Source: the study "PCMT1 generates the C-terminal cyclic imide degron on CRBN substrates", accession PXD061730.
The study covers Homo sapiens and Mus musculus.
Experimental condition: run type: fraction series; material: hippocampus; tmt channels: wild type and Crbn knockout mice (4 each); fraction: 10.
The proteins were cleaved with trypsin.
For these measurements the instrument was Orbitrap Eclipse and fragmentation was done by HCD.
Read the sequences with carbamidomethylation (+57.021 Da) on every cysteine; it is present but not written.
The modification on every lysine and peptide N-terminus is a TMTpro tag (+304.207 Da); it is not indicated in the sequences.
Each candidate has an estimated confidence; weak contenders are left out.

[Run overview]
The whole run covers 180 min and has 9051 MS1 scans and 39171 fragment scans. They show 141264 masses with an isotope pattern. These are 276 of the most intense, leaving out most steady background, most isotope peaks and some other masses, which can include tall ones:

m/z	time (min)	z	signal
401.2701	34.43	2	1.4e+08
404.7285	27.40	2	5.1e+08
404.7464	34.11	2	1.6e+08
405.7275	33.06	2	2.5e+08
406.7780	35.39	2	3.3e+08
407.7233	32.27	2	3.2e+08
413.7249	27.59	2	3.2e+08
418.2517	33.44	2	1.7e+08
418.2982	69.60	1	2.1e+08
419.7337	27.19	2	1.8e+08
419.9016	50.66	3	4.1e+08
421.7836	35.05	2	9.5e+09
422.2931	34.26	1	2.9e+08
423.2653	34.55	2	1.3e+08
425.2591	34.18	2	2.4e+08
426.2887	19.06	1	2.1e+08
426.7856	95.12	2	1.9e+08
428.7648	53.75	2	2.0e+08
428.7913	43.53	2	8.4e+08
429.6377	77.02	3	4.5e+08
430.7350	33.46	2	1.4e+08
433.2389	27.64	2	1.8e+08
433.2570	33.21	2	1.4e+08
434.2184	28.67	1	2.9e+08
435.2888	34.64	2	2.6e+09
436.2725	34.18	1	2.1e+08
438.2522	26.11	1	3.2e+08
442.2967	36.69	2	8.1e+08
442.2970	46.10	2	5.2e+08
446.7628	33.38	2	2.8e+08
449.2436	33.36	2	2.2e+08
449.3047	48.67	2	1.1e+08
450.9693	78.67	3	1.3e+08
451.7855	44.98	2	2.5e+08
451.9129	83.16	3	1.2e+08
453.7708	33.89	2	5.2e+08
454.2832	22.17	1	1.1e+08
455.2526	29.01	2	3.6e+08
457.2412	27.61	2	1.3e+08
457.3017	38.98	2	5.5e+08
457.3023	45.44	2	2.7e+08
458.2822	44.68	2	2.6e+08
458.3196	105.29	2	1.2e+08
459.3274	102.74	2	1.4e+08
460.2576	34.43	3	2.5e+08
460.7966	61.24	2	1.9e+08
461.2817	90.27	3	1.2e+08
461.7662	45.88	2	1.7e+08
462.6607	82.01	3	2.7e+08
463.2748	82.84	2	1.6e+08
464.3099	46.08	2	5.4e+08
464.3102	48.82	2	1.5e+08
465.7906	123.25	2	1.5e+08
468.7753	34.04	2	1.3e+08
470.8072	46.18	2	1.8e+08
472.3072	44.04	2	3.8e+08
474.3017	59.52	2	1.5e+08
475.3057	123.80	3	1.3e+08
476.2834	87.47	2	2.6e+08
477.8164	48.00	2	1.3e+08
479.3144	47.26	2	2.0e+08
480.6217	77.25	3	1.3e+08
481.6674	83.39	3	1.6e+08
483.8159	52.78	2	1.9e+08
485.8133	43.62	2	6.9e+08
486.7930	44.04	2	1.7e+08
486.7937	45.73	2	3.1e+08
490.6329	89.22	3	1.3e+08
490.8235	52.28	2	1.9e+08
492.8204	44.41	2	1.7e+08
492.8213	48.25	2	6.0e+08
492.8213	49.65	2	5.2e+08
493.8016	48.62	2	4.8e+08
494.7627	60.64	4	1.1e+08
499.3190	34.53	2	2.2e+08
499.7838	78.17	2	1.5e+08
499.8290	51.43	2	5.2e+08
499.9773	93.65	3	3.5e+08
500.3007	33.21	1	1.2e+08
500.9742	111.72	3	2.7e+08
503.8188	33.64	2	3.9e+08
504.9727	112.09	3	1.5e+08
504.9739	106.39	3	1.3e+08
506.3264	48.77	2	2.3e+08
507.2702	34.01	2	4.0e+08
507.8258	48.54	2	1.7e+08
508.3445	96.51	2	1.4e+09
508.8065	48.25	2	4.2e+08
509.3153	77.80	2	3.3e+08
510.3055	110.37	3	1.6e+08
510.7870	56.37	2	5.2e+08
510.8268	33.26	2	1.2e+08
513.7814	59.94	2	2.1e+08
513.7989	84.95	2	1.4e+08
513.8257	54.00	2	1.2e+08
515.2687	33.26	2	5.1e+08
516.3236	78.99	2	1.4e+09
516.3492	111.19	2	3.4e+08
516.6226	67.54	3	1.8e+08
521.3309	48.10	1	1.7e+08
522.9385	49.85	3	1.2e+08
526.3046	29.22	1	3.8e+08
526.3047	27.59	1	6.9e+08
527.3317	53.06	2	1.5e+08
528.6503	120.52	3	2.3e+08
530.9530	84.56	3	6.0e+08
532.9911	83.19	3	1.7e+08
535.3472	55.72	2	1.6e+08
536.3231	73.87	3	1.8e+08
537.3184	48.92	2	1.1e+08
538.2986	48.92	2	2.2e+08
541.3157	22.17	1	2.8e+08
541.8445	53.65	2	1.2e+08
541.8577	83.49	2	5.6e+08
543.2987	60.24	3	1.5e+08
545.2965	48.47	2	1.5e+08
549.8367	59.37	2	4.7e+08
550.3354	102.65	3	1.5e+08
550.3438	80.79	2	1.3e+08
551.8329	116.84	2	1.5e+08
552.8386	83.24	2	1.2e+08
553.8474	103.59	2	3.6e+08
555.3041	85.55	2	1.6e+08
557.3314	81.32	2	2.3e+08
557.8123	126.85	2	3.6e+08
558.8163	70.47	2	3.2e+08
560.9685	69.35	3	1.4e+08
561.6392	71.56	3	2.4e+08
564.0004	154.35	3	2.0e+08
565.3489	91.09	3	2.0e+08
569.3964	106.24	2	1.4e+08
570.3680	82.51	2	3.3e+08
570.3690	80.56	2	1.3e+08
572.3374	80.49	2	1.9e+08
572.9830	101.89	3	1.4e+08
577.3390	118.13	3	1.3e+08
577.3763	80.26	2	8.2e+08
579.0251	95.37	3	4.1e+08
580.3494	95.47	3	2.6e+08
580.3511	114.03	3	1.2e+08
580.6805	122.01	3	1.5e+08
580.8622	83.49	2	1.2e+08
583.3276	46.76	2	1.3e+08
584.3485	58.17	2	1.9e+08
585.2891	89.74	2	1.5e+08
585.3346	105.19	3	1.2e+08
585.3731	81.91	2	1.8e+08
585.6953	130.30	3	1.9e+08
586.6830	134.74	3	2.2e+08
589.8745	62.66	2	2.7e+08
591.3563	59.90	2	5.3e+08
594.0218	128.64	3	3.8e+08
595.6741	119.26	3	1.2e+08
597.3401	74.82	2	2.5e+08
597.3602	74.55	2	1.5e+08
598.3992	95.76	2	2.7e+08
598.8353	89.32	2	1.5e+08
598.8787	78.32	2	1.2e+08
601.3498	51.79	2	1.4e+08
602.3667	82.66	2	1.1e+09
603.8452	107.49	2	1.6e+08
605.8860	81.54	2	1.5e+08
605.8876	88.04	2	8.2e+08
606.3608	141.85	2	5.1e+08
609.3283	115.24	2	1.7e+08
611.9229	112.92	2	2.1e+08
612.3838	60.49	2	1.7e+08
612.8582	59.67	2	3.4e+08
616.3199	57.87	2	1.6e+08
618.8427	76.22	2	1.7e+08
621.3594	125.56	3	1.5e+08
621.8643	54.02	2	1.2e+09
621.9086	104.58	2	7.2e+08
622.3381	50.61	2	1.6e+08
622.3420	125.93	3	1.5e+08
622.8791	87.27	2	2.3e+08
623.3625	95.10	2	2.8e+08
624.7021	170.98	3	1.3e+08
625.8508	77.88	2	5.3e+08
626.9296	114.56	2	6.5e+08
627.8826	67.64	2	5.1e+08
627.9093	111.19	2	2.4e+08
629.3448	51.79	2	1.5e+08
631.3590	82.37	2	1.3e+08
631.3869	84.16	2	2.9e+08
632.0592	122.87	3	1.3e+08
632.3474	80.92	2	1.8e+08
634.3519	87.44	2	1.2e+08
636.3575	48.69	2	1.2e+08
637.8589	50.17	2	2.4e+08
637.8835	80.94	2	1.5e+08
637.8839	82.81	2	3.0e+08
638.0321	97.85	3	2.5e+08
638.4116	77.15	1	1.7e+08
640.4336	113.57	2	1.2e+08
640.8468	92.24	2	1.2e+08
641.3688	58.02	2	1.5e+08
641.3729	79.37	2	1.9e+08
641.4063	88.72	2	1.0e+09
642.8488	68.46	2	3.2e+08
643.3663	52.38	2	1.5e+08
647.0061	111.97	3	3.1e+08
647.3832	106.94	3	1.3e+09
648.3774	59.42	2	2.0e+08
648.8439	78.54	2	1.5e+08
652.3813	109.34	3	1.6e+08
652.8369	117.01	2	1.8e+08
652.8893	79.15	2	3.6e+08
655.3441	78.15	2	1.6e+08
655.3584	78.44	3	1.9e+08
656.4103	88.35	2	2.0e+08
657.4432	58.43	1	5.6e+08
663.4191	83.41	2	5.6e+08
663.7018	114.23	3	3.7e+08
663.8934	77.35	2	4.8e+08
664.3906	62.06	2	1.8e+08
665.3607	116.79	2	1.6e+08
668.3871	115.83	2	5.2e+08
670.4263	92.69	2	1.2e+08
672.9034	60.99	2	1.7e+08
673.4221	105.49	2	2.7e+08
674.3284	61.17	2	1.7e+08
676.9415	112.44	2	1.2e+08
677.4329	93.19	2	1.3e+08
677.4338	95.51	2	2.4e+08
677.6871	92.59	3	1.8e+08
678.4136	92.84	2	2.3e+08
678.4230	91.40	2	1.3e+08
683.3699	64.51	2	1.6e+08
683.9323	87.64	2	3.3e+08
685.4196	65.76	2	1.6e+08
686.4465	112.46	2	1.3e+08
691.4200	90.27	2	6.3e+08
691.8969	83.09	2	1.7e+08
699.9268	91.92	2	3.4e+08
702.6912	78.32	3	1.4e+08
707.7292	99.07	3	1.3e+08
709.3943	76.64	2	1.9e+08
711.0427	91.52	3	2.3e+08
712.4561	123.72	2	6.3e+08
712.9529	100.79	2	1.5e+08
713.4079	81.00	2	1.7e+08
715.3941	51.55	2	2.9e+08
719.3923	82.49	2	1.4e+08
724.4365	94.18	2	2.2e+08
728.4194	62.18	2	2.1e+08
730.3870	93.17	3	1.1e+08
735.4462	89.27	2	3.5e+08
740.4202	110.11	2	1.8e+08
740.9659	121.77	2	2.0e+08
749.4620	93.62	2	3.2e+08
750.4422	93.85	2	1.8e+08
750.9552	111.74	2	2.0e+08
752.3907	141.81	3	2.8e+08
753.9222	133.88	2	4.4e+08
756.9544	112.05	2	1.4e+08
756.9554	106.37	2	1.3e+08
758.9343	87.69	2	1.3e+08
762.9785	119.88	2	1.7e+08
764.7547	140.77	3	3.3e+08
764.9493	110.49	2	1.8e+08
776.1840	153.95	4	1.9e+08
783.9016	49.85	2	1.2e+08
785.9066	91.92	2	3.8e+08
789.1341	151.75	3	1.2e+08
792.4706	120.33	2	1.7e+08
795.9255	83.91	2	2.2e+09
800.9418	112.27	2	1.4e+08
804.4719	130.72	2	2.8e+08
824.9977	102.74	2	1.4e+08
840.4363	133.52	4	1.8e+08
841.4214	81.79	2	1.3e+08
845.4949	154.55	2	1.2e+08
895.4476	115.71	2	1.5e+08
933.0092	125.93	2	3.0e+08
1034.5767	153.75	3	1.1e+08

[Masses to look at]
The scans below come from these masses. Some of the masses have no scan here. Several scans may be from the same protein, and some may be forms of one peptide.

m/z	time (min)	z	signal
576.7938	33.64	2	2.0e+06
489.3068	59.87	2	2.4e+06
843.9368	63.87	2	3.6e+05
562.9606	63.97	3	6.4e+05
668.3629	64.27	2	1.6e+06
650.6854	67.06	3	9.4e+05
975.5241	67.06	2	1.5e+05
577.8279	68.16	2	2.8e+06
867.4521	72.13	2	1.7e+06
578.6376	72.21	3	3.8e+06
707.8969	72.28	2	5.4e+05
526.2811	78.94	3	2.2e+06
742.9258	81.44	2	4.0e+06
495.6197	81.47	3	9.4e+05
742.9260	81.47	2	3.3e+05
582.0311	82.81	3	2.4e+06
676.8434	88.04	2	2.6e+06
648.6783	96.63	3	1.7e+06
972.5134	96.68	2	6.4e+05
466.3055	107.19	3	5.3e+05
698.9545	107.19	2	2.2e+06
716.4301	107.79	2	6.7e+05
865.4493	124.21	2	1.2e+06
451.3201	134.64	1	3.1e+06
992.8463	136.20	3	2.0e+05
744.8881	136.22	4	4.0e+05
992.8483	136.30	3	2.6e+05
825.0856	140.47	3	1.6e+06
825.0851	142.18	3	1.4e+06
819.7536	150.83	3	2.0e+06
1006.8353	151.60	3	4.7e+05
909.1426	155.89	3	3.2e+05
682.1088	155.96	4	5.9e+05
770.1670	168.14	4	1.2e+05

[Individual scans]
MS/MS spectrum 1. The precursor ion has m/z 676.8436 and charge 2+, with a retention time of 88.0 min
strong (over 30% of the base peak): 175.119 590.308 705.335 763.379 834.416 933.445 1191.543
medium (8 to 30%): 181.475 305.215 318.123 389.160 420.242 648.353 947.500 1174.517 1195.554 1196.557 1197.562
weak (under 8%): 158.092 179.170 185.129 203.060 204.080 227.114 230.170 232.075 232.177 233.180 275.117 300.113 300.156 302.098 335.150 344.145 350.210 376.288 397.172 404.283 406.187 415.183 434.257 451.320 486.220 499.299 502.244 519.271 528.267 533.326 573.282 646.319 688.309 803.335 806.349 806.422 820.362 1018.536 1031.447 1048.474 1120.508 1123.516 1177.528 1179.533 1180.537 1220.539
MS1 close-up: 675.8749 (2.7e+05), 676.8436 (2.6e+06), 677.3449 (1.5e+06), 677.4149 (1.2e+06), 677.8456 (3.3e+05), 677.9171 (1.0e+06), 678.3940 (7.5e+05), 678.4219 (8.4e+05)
Candidates:
1) DLDDALACR, firm, 99%
From: DIS3-like exonuclease 2 (Dis3l2, Q8CI75)
Assignments: {"y1-NH3": 158.092, "y1": 175.119, "internal AL": 185.129, "internal AC-CO": 204.080, "internal AC": 232.075, "internal DAL": 300.156, "internal DDA": 302.098, "intact tag": 305.215, "y2-NH3": 318.123, "y2": 335.150, "internal LDD": 344.145, "y3-NH3": 389.160, "y3": 406.187, "internal LDDA": 415.183, "b1": 420.242, "y4-NH3": 502.244, "y4": 519.271, "b2": 533.326, "y5-NH3": 573.282, "y5": 590.308, "b3": 648.353, "y6-NH3": 688.309, "y6": 705.335, "b4": 763.379, "y7-NH3": 803.335, "a5": 806.422, "y7": 820.362, "b5": 834.416, "y8": 933.445, "b6": 947.500, "b7": 1018.536}

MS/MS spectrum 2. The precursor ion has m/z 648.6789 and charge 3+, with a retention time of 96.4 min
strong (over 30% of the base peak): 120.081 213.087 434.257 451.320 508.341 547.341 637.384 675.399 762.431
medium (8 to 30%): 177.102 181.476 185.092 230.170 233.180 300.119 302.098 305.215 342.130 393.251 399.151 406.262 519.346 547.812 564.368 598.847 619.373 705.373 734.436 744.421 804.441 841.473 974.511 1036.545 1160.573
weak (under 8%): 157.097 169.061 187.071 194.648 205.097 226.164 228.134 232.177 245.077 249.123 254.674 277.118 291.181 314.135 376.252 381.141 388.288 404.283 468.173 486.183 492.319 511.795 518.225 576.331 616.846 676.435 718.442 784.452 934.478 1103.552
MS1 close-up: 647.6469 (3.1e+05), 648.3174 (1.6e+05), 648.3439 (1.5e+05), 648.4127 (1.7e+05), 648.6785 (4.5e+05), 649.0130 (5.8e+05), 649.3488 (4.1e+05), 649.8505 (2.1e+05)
Candidates:
1) ELQSPDEGFEGK, firm, 99%
From: Glutamate carboxypeptidase 2 (Folh1, O35409)
Assignments: {"imm F": 120.081, "internal SP-CO": 157.097, "internal EG-H2O": 169.061, "internal GF-CO": 177.102, "internal SP": 185.092, "internal EG": 187.071, "internal GF": 205.097, "internal PD": 213.087, "y1^2+": 226.164, "internal DE": 245.077, "internal FE-CO": 249.123, "y2^2+": 254.674, "internal FE": 277.118, "internal SPD": 300.119, "internal DEG": 302.098, "intact tag": 305.215, "internal PDE": 342.130, "internal PDEG": 399.151, "a1": 406.262, "b1": 434.257, "y1": 451.320, "y2": 508.341, "a2": 519.346, "b2": 547.341, "y3-H2O": 619.373, "y3": 637.384, "b3": 675.399, "a4": 734.436, "b4-H2O": 744.421, "b4": 762.431, "y4": 784.452, "y5": 841.473, "b6": 974.511, "b7": 1103.552, "b8": 1160.573}

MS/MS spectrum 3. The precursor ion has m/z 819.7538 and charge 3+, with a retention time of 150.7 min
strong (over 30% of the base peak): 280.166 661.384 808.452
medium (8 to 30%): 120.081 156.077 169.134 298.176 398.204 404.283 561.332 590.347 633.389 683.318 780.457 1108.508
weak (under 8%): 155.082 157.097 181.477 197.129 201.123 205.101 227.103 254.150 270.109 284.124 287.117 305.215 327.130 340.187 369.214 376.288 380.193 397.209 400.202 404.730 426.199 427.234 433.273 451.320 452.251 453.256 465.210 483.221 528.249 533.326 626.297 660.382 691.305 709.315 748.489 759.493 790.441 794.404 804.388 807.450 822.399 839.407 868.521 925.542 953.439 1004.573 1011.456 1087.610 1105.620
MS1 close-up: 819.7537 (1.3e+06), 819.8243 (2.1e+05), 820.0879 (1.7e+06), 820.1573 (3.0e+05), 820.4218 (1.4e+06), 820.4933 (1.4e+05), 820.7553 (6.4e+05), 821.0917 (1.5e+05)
Candidates:
1) VEGAFPVTMLPGDGVGPELMH, firm, 99%
From: Isocitrate dehydrogenase [NAD] subunit, mitochondrial (Idh3b, Q91VA7)
Assignments: {"imm F": 120.081, "internal PG": 155.082, "y1": 156.077, "internal GV": 157.097, "internal PV-CO": 169.134, "internal PV": 197.129, "internal VT": 201.123, "internal PE": 227.103, "internal VGP": 254.150, "internal PGD": 270.109, "internal PVT-H2O": 280.166, "internal GPE": 284.124, "y2": 287.117, "internal PVT": 298.176, "intact tag": 305.215, "internal PGDG": 327.130, "internal PEL": 340.187, "a1": 376.288, "internal GPEL": 397.209, "y3": 400.202, "b1": 404.283, "internal PGDGV": 426.199, "internal PGDGVG": 483.221, "b2": 533.326, "b3": 590.347, "y5": 626.297, "a4": 633.389, "b4": 661.384, "y6": 683.318, "a5": 780.457, "b5-H2O": 790.441, "b5": 808.452, "y8": 839.407, "b7": 1004.573, "y10": 1011.456, "b8-H2O": 1087.610, "b8": 1105.620, "y11": 1108.508}

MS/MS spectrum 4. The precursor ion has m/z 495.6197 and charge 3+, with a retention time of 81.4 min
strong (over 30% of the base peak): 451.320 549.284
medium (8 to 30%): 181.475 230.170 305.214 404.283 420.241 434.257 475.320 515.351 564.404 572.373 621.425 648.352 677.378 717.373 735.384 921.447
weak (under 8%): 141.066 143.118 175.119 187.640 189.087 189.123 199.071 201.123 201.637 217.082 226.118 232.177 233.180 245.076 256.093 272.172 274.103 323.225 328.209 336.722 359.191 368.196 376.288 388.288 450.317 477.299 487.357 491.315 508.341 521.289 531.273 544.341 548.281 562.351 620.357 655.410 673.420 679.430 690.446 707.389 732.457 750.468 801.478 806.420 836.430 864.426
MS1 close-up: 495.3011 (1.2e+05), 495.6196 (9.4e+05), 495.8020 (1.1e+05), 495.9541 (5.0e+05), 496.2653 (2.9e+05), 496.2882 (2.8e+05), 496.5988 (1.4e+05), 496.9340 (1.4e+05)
Candidates:
1) EDVSEGLK, firm, 99%
From: DIS3-like exonuclease 2 (Dis3l2, Q8CI75)
Assignments: {"internal SE-CO": 189.087, "internal SE-H2O": 199.071, "internal SE": 217.082, "internal SEG-H2O": 256.093, "internal SEG": 274.103, "intact tag": 305.214, "b1": 434.257, "y1": 451.320, "a2": 521.289, "b2-H2O": 531.273, "b2": 549.284, "y2": 564.404, "a3": 620.357, "y3": 621.425, "b3": 648.352, "a4": 707.389, "b4-H2O": 717.373, "y4-H2O": 732.457, "b4": 735.384, "y4": 750.468, "a5": 836.430, "b5": 864.426, "b6": 921.447}

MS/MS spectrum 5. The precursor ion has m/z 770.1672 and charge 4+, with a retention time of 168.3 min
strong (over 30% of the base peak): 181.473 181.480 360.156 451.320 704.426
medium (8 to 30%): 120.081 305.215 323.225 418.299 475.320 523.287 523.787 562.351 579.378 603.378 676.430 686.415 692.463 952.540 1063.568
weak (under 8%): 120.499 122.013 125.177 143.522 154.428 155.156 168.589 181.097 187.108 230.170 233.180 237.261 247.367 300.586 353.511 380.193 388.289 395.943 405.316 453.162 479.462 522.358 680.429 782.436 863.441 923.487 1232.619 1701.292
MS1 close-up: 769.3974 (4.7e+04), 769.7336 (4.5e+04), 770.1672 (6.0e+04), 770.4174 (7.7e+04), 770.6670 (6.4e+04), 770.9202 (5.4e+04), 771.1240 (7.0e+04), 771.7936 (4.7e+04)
Candidates:
1) LGQTPFDVADEGLVEHLEMLQK, good, 90%
From: Protein phosphatase 1 regulatory subunit 12B (Ppp1r12b, Q8BG95)
Assignments: {"imm F": 120.081, "intact tag": 305.215, "internal PFD": 360.156, "internal EHL": 380.193, "b1": 418.299, "y1": 451.320, "b2": 475.320, "y2-NH3": 562.351, "y2": 579.378, "b3": 603.378, "a4": 676.430, "b4-H2O": 686.415, "y3": 692.463, "b4": 704.426, "y5": 952.540, "b7": 1063.568}

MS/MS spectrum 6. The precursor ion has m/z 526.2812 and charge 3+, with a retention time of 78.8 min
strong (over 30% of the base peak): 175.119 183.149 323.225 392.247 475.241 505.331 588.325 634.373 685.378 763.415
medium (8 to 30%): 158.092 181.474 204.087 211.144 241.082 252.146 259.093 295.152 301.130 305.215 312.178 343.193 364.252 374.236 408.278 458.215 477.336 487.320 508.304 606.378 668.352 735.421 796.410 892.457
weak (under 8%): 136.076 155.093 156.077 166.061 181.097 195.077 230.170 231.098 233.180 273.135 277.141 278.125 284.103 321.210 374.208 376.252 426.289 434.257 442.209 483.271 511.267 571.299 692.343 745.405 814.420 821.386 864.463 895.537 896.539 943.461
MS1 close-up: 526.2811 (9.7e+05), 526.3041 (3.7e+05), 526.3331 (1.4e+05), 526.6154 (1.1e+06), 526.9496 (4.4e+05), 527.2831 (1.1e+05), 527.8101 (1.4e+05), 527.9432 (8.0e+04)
Candidates:
1) SLEEEPIYHR, firm, 99%
From: Protein phosphatase 1 regulatory subunit 12B (Ppp1r12b, Q8BG95)
Assignments: {"imm Y": 136.076, "y1-NH3": 158.092, "y1": 175.119, "internal PI-CO": 183.149, "internal PI": 211.144, "internal EE-CO": 231.098, "internal EE-H2O": 241.082, "internal EE": 259.093, "internal YH-CO": 273.135, "y2-NH3": 295.152, "internal YH": 301.130, "intact tag": 305.215, "y2": 312.178, "y5^2+": 343.193, "a1": 364.252, "internal PIY": 374.208, "b1": 392.247, "y3-NH3": 458.215, "y3": 475.241, "a2": 477.336, "b2-H2O": 487.320, "b2": 505.331, "internal PIYH": 511.267, "y4-NH3": 571.299, "y4": 588.325, "a3": 606.378, "b3": 634.373, "y5-NH3": 668.352, "y5": 685.378, "a4": 735.421, "b4-H2O": 745.405, "b4": 763.415, "y6-H2O": 796.410, "y6": 814.420, "a5": 864.463, "b5": 892.457, "y7": 943.461}

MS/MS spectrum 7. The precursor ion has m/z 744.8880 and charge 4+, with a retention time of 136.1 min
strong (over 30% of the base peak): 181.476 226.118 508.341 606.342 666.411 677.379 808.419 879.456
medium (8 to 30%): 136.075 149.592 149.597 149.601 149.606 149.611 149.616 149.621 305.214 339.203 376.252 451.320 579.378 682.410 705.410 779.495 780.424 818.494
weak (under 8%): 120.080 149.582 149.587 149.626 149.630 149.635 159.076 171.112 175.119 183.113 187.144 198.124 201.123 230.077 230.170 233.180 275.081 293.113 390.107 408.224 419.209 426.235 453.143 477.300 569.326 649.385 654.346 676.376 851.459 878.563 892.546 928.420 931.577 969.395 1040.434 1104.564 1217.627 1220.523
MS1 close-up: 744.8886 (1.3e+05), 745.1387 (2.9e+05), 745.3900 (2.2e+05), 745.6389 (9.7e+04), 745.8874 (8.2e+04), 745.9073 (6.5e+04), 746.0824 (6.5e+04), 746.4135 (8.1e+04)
Candidates:
1) ATEAMAPQLSLDNCYEVLSAGK, firm, 99%
From: Kelch repeat and BTB domain-containing protein 11 (Kbtbd11, Q8BNW9)
Assignments: {"imm Y": 136.075, "internal SA": 159.076, "internal LS-H2O": 183.113, "internal PQ-CO": 198.124, "internal LS": 201.123, "internal PQ": 226.118, "internal DN": 230.077, "internal NC": 275.081, "internal YE": 293.113, "intact tag": 305.214, "internal PQL": 339.203, "b1": 376.252, "internal DNC": 390.107, "internal PQLS": 426.235, "y1": 451.320, "internal CYE": 453.143, "b2": 477.300, "y2": 508.341, "y3": 579.378, "b3": 606.342, "y4-NH3": 649.385, "internal PQLSLD": 654.346, "y4": 666.411, "b4": 677.379, "y5": 779.495, "a5": 780.424, "b5": 808.419, "a6": 851.459, "y6": 878.563, "b6": 879.456, "b8": 1104.564}

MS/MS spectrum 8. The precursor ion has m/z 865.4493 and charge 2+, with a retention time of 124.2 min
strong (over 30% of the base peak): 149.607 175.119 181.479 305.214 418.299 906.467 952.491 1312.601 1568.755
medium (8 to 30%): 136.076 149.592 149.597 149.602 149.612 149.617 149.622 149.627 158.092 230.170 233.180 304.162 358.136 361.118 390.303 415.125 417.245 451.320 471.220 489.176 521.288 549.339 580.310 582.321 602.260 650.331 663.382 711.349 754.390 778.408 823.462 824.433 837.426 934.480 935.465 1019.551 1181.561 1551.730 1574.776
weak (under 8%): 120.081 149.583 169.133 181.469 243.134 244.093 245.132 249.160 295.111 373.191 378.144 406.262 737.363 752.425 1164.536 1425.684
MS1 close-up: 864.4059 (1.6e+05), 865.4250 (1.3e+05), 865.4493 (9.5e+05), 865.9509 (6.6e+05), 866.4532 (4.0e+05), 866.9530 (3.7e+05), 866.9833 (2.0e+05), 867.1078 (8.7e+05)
Candidates:
1) IMNDQLMYLER, firm, 99%
From: Glutamate carboxypeptidase 2 (Folh1, O35409)
Assignments: {"imm Y": 136.076, "y1-NH3": 158.092, "y1": 175.119, "internal LE": 243.134, "internal DQ": 244.093, "internal LM": 245.132, "internal MY": 295.111, "y2": 304.162, "intact tag": 305.214, "internal NDQ": 358.136, "internal MND": 361.118, "internal QLM": 373.191, "a1": 390.303, "y3": 417.245, "b1": 418.299, "internal NDQL": 471.220, "internal MNDQ": 489.176, "b2": 549.339, "y4": 580.310, "b3": 663.382, "y5": 711.349, "b4": 778.408, "y6": 824.433, "b5": 906.467, "y7-H2O": 934.480, "y7-NH3": 935.465, "y7": 952.491, "b6": 1019.551, "y9-NH3": 1164.536, "y9": 1181.561, "y10": 1312.601}

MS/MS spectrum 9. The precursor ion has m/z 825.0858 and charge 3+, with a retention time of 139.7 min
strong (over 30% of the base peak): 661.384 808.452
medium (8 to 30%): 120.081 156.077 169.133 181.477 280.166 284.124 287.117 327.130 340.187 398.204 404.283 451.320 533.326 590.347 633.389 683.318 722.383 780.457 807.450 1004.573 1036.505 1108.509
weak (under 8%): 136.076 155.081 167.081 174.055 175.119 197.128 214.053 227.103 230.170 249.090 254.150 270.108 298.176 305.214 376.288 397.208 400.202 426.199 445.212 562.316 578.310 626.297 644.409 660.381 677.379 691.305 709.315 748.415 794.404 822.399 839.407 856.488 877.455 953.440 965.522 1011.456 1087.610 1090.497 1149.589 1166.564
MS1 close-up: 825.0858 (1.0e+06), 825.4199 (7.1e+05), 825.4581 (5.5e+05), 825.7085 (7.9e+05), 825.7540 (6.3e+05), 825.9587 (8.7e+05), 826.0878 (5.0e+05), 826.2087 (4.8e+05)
Compared with scan 3, the neutral mass is about 16.00 Da heavier. The peaks in common include that scan's y1, y2, y3, y5, y6, y8, y10 and y11.
Candidates:
1) VEGAFPVTM(ox)LPGDGVGPELMH, firm, 99%
From: Isocitrate dehydrogenase [NAD] subunit, mitochondrial (Idh3b, Q91VA7)
Assignments: {"imm F": 120.081, "internal PG": 155.081, "y1": 156.077, "internal PV-CO": 169.133, "internal PV": 197.128, "internal PE": 227.103, "internal TM(ox)": 249.090, "internal VGP": 254.150, "internal PGD": 270.108, "internal PVT-H2O": 280.166, "internal GPE": 284.124, "y2": 287.117, "internal PVT": 298.176, "intact tag": 305.214, "internal PGDG": 327.130, "internal PEL": 340.187, "a1": 376.288, "internal GPEL": 397.208, "y3": 400.202, "b1": 404.283, "internal PGDGV": 426.199, "internal PVTM(ox)": 445.212, "b2": 533.326, "b3": 590.347, "y5": 626.297, "a4": 633.389, "b4": 661.384, "y6": 683.318, "a5": 780.457, "b5": 808.452, "y8": 839.407, "b7": 1004.573, "y10": 1011.456, "b8-H2O": 1087.610, "y11-H2O": 1090.497, "y11": 1108.509}

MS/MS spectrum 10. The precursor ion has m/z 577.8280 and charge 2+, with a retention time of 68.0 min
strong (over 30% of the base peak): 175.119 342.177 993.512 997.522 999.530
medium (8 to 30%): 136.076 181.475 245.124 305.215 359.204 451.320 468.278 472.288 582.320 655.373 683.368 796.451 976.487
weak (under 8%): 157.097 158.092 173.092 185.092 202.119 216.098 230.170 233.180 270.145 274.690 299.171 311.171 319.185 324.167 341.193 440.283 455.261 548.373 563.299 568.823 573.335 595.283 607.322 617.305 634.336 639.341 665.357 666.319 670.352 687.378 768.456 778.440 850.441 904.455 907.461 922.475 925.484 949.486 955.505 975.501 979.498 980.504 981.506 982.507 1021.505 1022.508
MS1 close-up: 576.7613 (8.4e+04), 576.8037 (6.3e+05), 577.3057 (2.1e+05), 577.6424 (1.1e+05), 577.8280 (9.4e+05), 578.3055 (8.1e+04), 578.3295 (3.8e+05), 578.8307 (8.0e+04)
Candidates:
1) YNTLPSR, firm, 99%
From: Formin-like protein 2 (Fmnl2, A2APV2)
Assignments: {"imm Y": 136.076, "y1-NH3": 158.092, "y1": 175.119, "y2-NH3": 245.124, "intact tag": 305.215, "y3-H2O": 341.193, "y3-NH3": 342.177, "y3": 359.204, "a1": 440.283, "y4-NH3": 455.261, "b1": 468.278, "y4": 472.288, "prec-H2O^2+": 568.823, "y5": 573.335, "b2": 582.320, "a3": 655.373, "b3-H2O": 665.357, "y6-NH3": 670.352, "b3": 683.368, "y6": 687.378, "a4": 768.456, "b4-H2O": 778.440, "b4": 796.451}

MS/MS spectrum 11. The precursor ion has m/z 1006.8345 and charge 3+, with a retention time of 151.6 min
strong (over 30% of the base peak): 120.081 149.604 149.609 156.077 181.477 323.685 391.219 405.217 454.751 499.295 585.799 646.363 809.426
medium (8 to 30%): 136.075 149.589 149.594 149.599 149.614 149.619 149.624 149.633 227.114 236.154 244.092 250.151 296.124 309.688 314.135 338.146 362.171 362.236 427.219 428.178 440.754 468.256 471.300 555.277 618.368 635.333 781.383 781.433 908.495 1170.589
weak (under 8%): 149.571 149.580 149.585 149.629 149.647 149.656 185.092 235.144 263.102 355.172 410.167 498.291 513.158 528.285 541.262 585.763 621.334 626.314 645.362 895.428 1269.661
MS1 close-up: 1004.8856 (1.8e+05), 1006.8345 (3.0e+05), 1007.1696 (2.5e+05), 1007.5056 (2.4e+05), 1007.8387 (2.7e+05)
Candidates: no peptide assigned

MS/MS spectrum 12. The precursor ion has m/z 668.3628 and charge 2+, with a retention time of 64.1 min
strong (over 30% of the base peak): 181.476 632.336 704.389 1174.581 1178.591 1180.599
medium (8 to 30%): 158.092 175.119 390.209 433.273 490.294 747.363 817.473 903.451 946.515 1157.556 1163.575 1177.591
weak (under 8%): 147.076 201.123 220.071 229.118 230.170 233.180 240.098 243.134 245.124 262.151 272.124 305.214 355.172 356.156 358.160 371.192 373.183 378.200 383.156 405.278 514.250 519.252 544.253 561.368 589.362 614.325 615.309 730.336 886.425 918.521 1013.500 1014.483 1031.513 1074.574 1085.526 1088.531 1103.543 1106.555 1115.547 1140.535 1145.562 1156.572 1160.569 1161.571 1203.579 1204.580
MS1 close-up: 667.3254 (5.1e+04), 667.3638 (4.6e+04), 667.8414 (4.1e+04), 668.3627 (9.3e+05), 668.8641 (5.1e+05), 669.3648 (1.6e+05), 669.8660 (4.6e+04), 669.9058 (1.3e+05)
Candidates:
1) QGVDLEQSR, firm, 99%
From: Protein phosphatase 1 regulatory subunit 12B (Ppp1r12b, Q8BG95)
Assignments: {"y1-NH3": 158.092, "y1": 175.119, "internal DL-CO": 201.123, "internal DL": 229.118, "internal LE": 243.134, "y2-NH3": 245.124, "y2": 262.151, "internal GVD": 272.124, "intact tag": 305.214, "internal DLE": 358.160, "internal LEQ": 371.192, "y3-NH3": 373.183, "y3": 390.209, "a1": 405.278, "b1": 433.273, "b2": 490.294, "y4": 519.252, "a3": 561.368, "b3": 589.362, "y5-H2O": 614.325, "y5-NH3": 615.309, "y5": 632.336, "b4": 704.389, "y6-NH3": 730.336, "y6": 747.363, "b5": 817.473, "y8-NH3": 886.425, "y8": 903.451, "a6": 918.521, "b6": 946.515, "b7": 1074.574}

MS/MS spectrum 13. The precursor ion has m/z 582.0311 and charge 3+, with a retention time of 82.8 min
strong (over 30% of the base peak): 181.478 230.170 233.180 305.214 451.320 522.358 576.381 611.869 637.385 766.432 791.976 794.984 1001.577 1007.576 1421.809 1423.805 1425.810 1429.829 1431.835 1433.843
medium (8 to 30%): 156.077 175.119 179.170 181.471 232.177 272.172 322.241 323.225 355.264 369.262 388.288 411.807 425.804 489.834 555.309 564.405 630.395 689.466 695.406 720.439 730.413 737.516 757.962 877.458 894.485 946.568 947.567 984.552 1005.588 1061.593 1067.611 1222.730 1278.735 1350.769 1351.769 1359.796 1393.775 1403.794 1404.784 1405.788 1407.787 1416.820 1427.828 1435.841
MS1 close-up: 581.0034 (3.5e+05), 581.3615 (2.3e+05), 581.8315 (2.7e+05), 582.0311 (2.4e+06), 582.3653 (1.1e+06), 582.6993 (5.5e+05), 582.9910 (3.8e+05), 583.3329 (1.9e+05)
Candidates:
1) KLQEDAK, firm, 99%
From: Formin-like protein 2 (Fmnl2, A2APV2)
Assignments: {"intact tag": 305.214, "b1^2+": 369.262, "b2^2+": 425.804, "y1": 451.320, "b3^2+": 489.834, "y2": 522.358, "b5^2+": 611.869, "y3": 637.385, "b1": 737.516, "y4": 766.432, "y5-NH3": 877.458, "y5": 894.485, "y6": 1007.576, "b5": 1222.730}

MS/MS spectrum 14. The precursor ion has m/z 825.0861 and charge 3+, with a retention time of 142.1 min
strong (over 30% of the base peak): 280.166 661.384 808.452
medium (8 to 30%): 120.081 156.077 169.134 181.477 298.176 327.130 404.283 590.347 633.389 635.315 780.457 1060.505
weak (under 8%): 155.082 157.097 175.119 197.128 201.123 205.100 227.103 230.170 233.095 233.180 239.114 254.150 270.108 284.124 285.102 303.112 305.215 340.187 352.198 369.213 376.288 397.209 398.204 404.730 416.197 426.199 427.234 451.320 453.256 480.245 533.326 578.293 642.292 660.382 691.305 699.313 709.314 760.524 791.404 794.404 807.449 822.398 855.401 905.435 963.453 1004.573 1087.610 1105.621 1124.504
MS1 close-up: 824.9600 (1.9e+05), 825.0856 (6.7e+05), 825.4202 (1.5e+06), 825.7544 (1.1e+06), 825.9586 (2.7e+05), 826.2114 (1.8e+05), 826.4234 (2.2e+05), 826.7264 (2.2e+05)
The same precursor as scan 9, but 2 min later. A modification may sit on another residue here, which would move the fragments between the two sites. The peaks in common include that scan's b1, b2, b3, b4, b5, b7 and y1.
Candidates:
1) VEGAFPVTMLPGDGVGPELM(ox)H, firm, 99%
From: Isocitrate dehydrogenase [NAD] subunit, mitochondrial (Idh3b, Q91VA7)
Assignments: {"imm F": 120.081, "internal PG": 155.082, "y1": 156.077, "internal GV": 157.097, "internal PV-CO": 169.134, "internal PV": 197.128, "internal VT": 201.123, "internal TM-CO": 205.100, "internal PE": 227.103, "internal TM": 233.095, "y2-CH4SO": 239.114, "internal VGP": 254.150, "internal PGD": 270.108, "internal PVT-H2O": 280.166, "internal GPE": 284.124, "y2-H2O": 285.102, "internal PVT": 298.176, "y2": 303.112, "intact tag": 305.215, "internal PGDG": 327.130, "internal PEL": 340.187, "y3-CH4SO": 352.198, "a1": 376.288, "internal GPEL": 397.209, "b1": 404.283, "y3": 416.197, "internal PGDGV": 426.199, "b2": 533.326, "y5-CH4SO": 578.293, "b3": 590.347, "a4": 633.389, "y6-CH4SO": 635.315, "y5": 642.292, "b4": 661.384, "y6": 699.313, "a5": 780.457, "y8-CH4SO": 791.404, "b5": 808.452, "y8": 855.401, "y10-CH4SO": 963.453, "b7": 1004.573, "y11-CH4SO": 1060.505, "b8-H2O": 1087.610, "b8": 1105.621, "y11": 1124.504}

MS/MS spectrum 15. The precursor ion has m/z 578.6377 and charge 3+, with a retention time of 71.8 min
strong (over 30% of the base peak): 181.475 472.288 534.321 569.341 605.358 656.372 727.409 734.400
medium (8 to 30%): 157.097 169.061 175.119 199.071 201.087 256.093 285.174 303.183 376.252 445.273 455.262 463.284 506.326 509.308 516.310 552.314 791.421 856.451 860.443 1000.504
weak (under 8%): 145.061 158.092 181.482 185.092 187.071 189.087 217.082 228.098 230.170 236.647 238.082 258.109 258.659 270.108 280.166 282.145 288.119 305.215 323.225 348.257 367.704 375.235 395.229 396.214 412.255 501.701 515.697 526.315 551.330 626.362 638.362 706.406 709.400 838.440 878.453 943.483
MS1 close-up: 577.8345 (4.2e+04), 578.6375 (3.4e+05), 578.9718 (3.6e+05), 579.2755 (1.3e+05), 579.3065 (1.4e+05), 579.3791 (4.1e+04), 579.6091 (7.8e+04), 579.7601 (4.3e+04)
Candidates:
1) ASAAEGSEASPPSLR, firm, 99%
From: Kelch repeat and BTB domain-containing protein 11 (Kbtbd11, Q8BNW9)
Assignments: {"internal GS": 145.061, "internal SP-CO": 157.097, "y1-NH3": 158.092, "internal EG-H2O": 169.061, "y1": 175.119, "internal SP": 185.092, "internal EG": 187.071, "internal SE-CO": 189.087, "internal SE-H2O": 199.071, "internal AE": 201.087, "internal SE": 217.082, "y4^2+": 236.647, "internal AEG": 258.109, "internal SEA-H2O": 270.108, "internal SPP": 282.145, "y5^2+": 285.174, "internal SEA": 288.119, "intact tag": 305.215, "a1": 348.257, "y3": 375.235, "b1": 376.252, "internal PPSL": 395.229, "b2-H2O": 445.273, "y4-NH3": 455.262, "b2": 463.284, "y4": 472.288, "a3": 506.326, "b3-H2O": 516.310, "b3": 534.321, "y5-H2O": 551.330, "y5-NH3": 552.314, "y5": 569.341, "b4": 605.358, "y6-H2O": 638.362, "y6": 656.372, "a5": 706.406, "y7-H2O": 709.400, "y7": 727.409, "b5": 734.400, "b6": 791.421, "y8-H2O": 838.440, "y8": 856.451, "b7-H2O": 860.443, "b7": 878.453, "y9": 943.483, "y10": 1000.504}

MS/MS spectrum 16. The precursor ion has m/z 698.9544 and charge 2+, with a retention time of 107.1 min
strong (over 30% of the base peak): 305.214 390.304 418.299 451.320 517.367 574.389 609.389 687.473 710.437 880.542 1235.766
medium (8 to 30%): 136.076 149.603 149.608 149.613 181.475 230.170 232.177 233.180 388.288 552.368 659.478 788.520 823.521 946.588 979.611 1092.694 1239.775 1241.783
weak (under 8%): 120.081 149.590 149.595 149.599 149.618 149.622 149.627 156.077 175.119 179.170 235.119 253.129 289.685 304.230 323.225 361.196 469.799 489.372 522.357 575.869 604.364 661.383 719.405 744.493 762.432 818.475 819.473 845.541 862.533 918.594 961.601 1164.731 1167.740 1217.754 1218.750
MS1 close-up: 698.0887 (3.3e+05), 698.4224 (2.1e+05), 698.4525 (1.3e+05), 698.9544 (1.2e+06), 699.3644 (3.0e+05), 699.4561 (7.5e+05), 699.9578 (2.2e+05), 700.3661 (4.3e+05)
Candidates:
1) LVGLTGTK, firm, 99%
From: Protein SCO1 homolog, mitochondrial (Sco1, Q5SUC9)
Assignments: {"intact tag": 305.214, "a1": 390.304, "b1": 418.299, "y1": 451.320, "a2": 489.372, "b2": 517.367, "y2": 552.368, "b3": 574.389, "y3": 609.389, "a4": 659.478, "b4": 687.473, "y4": 710.437, "b5": 788.520, "y5": 823.521, "b6": 845.541, "y6-H2O": 862.533, "y6": 880.542, "a7": 918.594, "b7": 946.588, "y7-H2O": 961.601, "y7": 979.611}

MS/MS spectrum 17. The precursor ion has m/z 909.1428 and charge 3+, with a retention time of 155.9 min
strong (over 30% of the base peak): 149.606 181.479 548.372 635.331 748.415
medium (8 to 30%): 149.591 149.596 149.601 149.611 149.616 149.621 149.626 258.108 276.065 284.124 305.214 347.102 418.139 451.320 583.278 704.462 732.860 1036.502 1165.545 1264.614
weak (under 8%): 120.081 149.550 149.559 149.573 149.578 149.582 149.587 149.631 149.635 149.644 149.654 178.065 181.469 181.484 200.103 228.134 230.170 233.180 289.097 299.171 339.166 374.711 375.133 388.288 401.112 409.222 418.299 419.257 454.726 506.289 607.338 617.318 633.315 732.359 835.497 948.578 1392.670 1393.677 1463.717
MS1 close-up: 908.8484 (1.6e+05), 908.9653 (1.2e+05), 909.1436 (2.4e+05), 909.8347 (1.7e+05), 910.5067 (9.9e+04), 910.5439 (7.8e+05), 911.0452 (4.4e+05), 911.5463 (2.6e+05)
Candidates:
1) NSEICQEVQAVCDALGVPK, firm, 99%
From: Protein FAM98B (Fam98b, Q80VD1)
Assignments: {"internal VQA": 299.171, "intact tag": 305.214, "internal CDA": 347.102, "internal VCD": 375.133, "internal CQE": 418.139, "b1": 419.257, "y1": 451.320, "b2": 506.289, "y2": 548.372, "a3": 607.338, "b3-H2O": 617.318, "b3": 635.331, "y4": 704.462, "b4": 748.415, "b6": 1036.502, "b7": 1165.545, "b8": 1264.614, "b9": 1392.670, "b9 M+1": 1393.677, "b10": 1463.717}

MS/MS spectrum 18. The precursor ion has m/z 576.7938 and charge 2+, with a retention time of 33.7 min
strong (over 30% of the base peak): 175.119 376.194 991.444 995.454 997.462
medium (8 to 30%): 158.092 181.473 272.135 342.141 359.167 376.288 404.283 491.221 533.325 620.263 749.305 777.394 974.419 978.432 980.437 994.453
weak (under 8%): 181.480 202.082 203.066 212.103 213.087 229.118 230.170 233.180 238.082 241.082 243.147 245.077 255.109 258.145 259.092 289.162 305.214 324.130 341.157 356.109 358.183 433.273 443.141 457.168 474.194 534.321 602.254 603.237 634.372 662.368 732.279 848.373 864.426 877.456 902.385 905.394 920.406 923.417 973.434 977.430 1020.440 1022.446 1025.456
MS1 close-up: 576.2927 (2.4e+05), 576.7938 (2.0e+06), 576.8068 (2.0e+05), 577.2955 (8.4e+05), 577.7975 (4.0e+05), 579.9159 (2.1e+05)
Candidates:
1) VEEDSNR, firm, 99%
From: Protein phosphatase 1 regulatory subunit 12B (Ppp1r12b, Q8BG95)
Assignments: {"y1-NH3": 158.092, "y1": 175.119, "internal SN": 202.082, "internal DS": 203.066, "internal EE-H2O": 241.082, "internal ED": 245.077, "internal EE": 259.092, "y2-NH3": 272.135, "y2": 289.162, "intact tag": 305.214, "y3-H2O": 358.183, "y3-NH3": 359.167, "y3": 376.194, "a1": 376.288, "b1": 404.283, "y4-NH3": 474.194, "y4": 491.221, "b2": 533.325, "y5-H2O": 602.254, "y5-NH3": 603.237, "y5": 620.263, "a3": 634.372, "b3": 662.368, "y6-NH3": 732.279, "y6": 749.305, "b4": 777.394, "b5": 864.426}

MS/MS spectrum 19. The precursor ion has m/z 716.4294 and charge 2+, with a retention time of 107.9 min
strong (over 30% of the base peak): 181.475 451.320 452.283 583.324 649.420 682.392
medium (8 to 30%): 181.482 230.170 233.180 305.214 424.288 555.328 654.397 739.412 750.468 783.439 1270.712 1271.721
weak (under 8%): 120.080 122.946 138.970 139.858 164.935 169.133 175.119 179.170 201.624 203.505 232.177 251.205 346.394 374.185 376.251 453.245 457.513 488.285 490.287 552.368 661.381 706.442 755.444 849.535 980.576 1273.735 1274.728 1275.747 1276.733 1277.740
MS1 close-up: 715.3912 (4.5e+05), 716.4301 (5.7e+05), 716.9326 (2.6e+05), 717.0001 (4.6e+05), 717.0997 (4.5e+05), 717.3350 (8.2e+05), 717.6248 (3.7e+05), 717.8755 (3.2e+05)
Candidates:
1) FMVTPTK, firm, 99%
From: Solute carrier family 12 member 6 (Slc12a6, Q924N4)
Assignments: {"imm F": 120.080, "intact tag": 305.214, "a1": 424.288, "y1": 451.320, "b1": 452.283, "y2": 552.368, "a2": 555.328, "b2": 583.324, "y3": 649.420, "a3": 654.397, "b3": 682.392, "y4": 750.468, "a4": 755.444, "b4": 783.439, "y5": 849.535, "y6": 980.576}

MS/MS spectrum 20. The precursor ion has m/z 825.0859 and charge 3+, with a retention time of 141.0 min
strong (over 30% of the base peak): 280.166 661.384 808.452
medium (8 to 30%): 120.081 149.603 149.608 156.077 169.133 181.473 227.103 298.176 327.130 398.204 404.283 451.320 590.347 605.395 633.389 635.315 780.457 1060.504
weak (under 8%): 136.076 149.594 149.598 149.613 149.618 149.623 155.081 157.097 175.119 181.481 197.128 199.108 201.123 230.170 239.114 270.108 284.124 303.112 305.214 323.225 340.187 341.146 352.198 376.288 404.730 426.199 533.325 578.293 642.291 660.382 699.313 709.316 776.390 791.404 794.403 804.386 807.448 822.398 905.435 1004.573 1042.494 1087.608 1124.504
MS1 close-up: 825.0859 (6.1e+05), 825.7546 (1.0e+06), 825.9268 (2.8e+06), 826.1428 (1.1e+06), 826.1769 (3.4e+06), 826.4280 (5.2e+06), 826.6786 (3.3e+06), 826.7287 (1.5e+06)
The same precursor as scan 9. A modification may sit on another residue here, which would move the fragments between the two sites. The peaks in common include that scan's b1, b2, b3, b4, b5, b7 and y1.
Candidates:
1) VEGAFPVTMLPGDGVGPELM(ox)H, firm, 98%
From: Isocitrate dehydrogenase [NAD] subunit, mitochondrial (Idh3b, Q91VA7)
Assignments: {"imm F": 120.081, "internal PG": 155.081, "y1": 156.077, "internal GV": 157.097, "internal PV-CO": 169.133, "internal PV": 197.128, "internal PE-CO": 199.108, "internal VT": 201.123, "internal PE": 227.103, "y2-CH4SO": 239.114, "internal PGD": 270.108, "internal PVT-H2O": 280.166, "internal GPE": 284.124, "internal PVT": 298.176, "y2": 303.112, "intact tag": 305.214, "internal PGDG": 327.130, "internal PEL": 340.187, "y3-CH4SO": 352.198, "a1": 376.288, "b1": 404.283, "internal PGDGV": 426.199, "b2": 533.325, "y5-CH4SO": 578.293, "b3": 590.347, "a4": 633.389, "y6-CH4SO": 635.315, "y5": 642.291, "b4": 661.384, "y6": 699.313, "a5": 780.457, "y8-CH4SO": 791.404, "b5": 808.452, "b7": 1004.573, "y11-CH4SO": 1060.504, "b8-H2O": 1087.608, "y11": 1124.504}

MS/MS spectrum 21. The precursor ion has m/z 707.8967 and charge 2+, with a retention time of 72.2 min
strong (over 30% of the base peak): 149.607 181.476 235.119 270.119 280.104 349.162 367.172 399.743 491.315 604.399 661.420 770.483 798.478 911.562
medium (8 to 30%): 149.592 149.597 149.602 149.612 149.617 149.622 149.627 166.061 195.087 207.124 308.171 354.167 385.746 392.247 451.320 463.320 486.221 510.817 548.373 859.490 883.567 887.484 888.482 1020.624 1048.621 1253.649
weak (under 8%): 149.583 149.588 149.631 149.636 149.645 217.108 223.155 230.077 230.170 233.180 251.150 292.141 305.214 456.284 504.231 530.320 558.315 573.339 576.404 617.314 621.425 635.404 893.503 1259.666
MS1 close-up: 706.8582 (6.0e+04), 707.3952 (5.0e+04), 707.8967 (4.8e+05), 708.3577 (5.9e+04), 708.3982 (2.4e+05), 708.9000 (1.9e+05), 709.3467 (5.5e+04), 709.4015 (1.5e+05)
Candidates:
1) SVIGHLHPHGG, firm, 99%
From: Isocitrate dehydrogenase [NAD] subunit, mitochondrial (Idh3b, Q91VA7)
Assignments: {"y3": 270.119, "internal PHG": 292.141, "intact tag": 305.214, "internal IGH": 308.171, "y4-H2O": 349.162, "y4": 367.172, "b1": 392.247, "b5^2+": 399.743, "b6^2+": 456.284, "a2": 463.320, "b2": 491.315, "y5": 504.231, "b8^2+": 573.339, "a3": 576.404, "b3": 604.399, "y6": 617.314, "b4": 661.420, "a5": 770.483, "b5": 798.478, "a6": 883.567, "b6": 911.562, "a7": 1020.624, "b7": 1048.621}

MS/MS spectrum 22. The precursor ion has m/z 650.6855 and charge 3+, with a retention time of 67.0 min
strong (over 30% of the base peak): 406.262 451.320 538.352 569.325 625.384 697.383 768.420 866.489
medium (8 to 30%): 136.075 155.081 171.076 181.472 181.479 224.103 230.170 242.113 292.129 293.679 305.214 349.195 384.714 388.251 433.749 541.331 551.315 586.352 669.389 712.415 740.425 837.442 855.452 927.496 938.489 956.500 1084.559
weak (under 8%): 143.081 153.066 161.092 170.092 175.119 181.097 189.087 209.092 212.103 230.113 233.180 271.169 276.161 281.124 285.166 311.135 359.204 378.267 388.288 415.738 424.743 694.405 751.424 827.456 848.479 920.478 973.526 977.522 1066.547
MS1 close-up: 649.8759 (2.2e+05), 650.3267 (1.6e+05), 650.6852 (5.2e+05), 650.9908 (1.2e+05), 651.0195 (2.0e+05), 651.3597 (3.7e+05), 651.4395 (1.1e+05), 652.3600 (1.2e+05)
Candidates:
1) TYQASTQPGSSSK, firm, 99%
From: Cyclin-dependent kinase-like 5 (Cdkl5, Q3UTQ8)
Assignments: {"imm Y": 136.075, "internal PG": 155.081, "internal ST-CO": 161.092, "internal ST-H2O": 171.076, "internal ST": 189.087, "internal TQ-H2O": 212.103, "internal PGS-H2O": 224.103, "internal TQ": 230.113, "internal PGS": 242.113, "internal YQ": 292.129, "intact tag": 305.214, "a1": 378.267, "b1": 406.262, "y6-H2O^2+": 424.743, "y6^2+": 433.749, "y1": 451.320, "y2": 538.352, "a2": 541.331, "b2-H2O": 551.315, "b2": 569.325, "y3": 625.384, "a3": 669.389, "y4-H2O": 694.405, "b3": 697.383, "y4": 712.415, "a4": 740.425, "y5-H2O": 751.424, "b4": 768.420, "a5": 827.456, "b5-H2O": 837.442, "y6-H2O": 848.479, "b5": 855.452, "y6": 866.489, "b6-H2O": 938.489, "b6": 956.500, "y7-NH3": 977.522, "b7-H2O": 1066.547, "b7": 1084.559}

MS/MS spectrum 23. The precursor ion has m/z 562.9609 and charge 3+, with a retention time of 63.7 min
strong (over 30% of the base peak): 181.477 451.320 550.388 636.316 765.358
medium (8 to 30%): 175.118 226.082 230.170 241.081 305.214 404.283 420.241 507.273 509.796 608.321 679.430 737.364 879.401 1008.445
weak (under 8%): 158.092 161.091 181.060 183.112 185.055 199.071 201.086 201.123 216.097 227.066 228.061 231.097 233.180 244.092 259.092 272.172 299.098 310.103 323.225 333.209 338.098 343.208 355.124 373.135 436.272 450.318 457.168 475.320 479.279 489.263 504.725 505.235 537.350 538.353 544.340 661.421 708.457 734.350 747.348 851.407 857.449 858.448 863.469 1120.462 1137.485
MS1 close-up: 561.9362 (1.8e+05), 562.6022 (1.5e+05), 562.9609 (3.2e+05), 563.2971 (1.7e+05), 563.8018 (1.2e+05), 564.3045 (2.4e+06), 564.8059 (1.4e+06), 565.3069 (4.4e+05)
Candidates:
1) DSEENEEVK, firm, 99%
From: Cyclin-dependent kinase-like 5 (Cdkl5, Q3UTQ8)
Assignments: {"internal EN-CO": 216.097, "internal EN-H2O": 226.082, "internal EE-CO": 231.097, "internal EE-H2O": 241.081, "internal EN": 244.092, "internal EE": 259.092, "intact tag": 305.214, "internal EEN-H2O": 355.124, "internal EEN": 373.135, "b1": 420.241, "y1": 451.320, "a2": 479.279, "b2-H2O": 489.263, "b2": 507.273, "y2": 550.388, "a3": 608.321, "b3": 636.316, "y3-H2O": 661.421, "y3": 679.430, "a4": 737.364, "b4-H2O": 747.348, "b4": 765.358, "a5": 851.407, "b5": 879.401, "b6": 1008.445, "b7-NH3": 1120.462, "b7": 1137.485}

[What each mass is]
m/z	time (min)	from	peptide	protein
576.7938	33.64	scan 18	VEEDSNR	Ppp1r12b
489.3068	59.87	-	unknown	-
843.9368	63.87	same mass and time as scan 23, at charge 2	DSEENEEVK	Cdkl5
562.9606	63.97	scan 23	DSEENEEVK	Cdkl5
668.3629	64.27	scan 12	QGVDLEQSR	Ppp1r12b
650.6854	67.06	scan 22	TYQASTQPGSSSK	Cdkl5
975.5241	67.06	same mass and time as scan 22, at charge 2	TYQASTQPGSSSK	Cdkl5
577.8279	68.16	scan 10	YNTLPSR	Fmnl2
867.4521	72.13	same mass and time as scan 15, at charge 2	ASAAEGSEASPPSLR	Kbtbd11
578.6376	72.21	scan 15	ASAAEGSEASPPSLR	Kbtbd11
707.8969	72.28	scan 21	SVIGHLHPHGG	Idh3b
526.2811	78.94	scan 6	SLEEEPIYHR	Ppp1r12b
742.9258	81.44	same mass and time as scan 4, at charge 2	EDVSEGLK	Dis3l2
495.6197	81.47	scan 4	EDVSEGLK	Dis3l2
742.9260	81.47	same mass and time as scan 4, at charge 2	EDVSEGLK	Dis3l2
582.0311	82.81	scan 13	KLQEDAK	Fmnl2
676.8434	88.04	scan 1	DLDDALACR	Dis3l2
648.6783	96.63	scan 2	ELQSPDEGFEGK	Folh1
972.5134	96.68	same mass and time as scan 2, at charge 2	ELQSPDEGFEGK	Folh1
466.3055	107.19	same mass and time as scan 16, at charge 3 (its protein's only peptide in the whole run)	LVGLTGTK	Sco1 (rests on one peptide)
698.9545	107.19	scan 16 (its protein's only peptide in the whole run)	LVGLTGTK	Sco1 (rests on one peptide)
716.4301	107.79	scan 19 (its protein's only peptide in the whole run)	FMVTPTK	Slc12a6 (rests on one peptide)
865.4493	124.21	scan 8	IMNDQLMYLER	Folh1
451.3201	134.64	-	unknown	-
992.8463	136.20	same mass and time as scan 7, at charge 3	ATEAMAPQLSLDNCYEVLSAGK	Kbtbd11
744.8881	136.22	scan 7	ATEAMAPQLSLDNCYEVLSAGK	Kbtbd11
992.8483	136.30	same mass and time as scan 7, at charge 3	ATEAMAPQLSLDNCYEVLSAGK	Kbtbd11
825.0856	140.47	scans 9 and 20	VEGAFPVTM(ox)LPGDGVGPELMH	Idh3b
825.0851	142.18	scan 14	VEGAFPVTMLPGDGVGPELM(ox)H	Idh3b
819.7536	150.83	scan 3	VEGAFPVTMLPGDGVGPELMH	Idh3b
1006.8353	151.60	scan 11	unknown	-
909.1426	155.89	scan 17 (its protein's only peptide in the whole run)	NSEICQEVQAVCDALGVPK	Fam98b (rests on one peptide)
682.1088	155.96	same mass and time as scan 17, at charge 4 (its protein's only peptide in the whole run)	NSEICQEVQAVCDALGVPK	Fam98b (rests on one peptide)
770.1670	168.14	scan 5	LGQTPFDVADEGLVEHLEMLQK	Ppp1r12b

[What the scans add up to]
- Scans 1 and 4: 2 peptides of DIS3-like exonuclease 2 (Dis3l2, Q8CI75). These scans cover residues 57-64 and 387-395 of its 870 residues.
- Scans 2 and 8: 2 peptides of Glutamate carboxypeptidase 2 (Folh1, O35409). These scans cover residues 482-493 and 665-675 of its 752 residues.
- Scans 3, 9, 14, 20 and 21: 2 peptides of Isocitrate dehydrogenase [NAD] subunit, mitochondrial (Idh3b, Q91VA7). These scans cover residues 44-64 and 374-384 of its 384 residues.
- Scans 5, 6, 12 and 18: 4 peptides of Protein phosphatase 1 regulatory subunit 12B (Ppp1r12b, Q8BG95). These scans cover residues 180-188, 282-303, 705-714 and 868-874 of its 976 residues.
- Scans 7 and 15: 2 peptides of Kelch repeat and BTB domain-containing protein 11 (Kbtbd11, Q8BNW9). These scans cover residues 61-75 and 229-250 of its 633 residues.
- Scans 10 and 13: 2 peptides of Formin-like protein 2 (Fmnl2, A2APV2). These scans cover residues 200-206 and 938-944 of its 1086 residues.
- Scans 22 and 23: 2 peptides of Cyclin-dependent kinase-like 5 (Cdkl5, Q3UTQ8). These scans cover residues 46-54 and 383-395 of its 938 residues.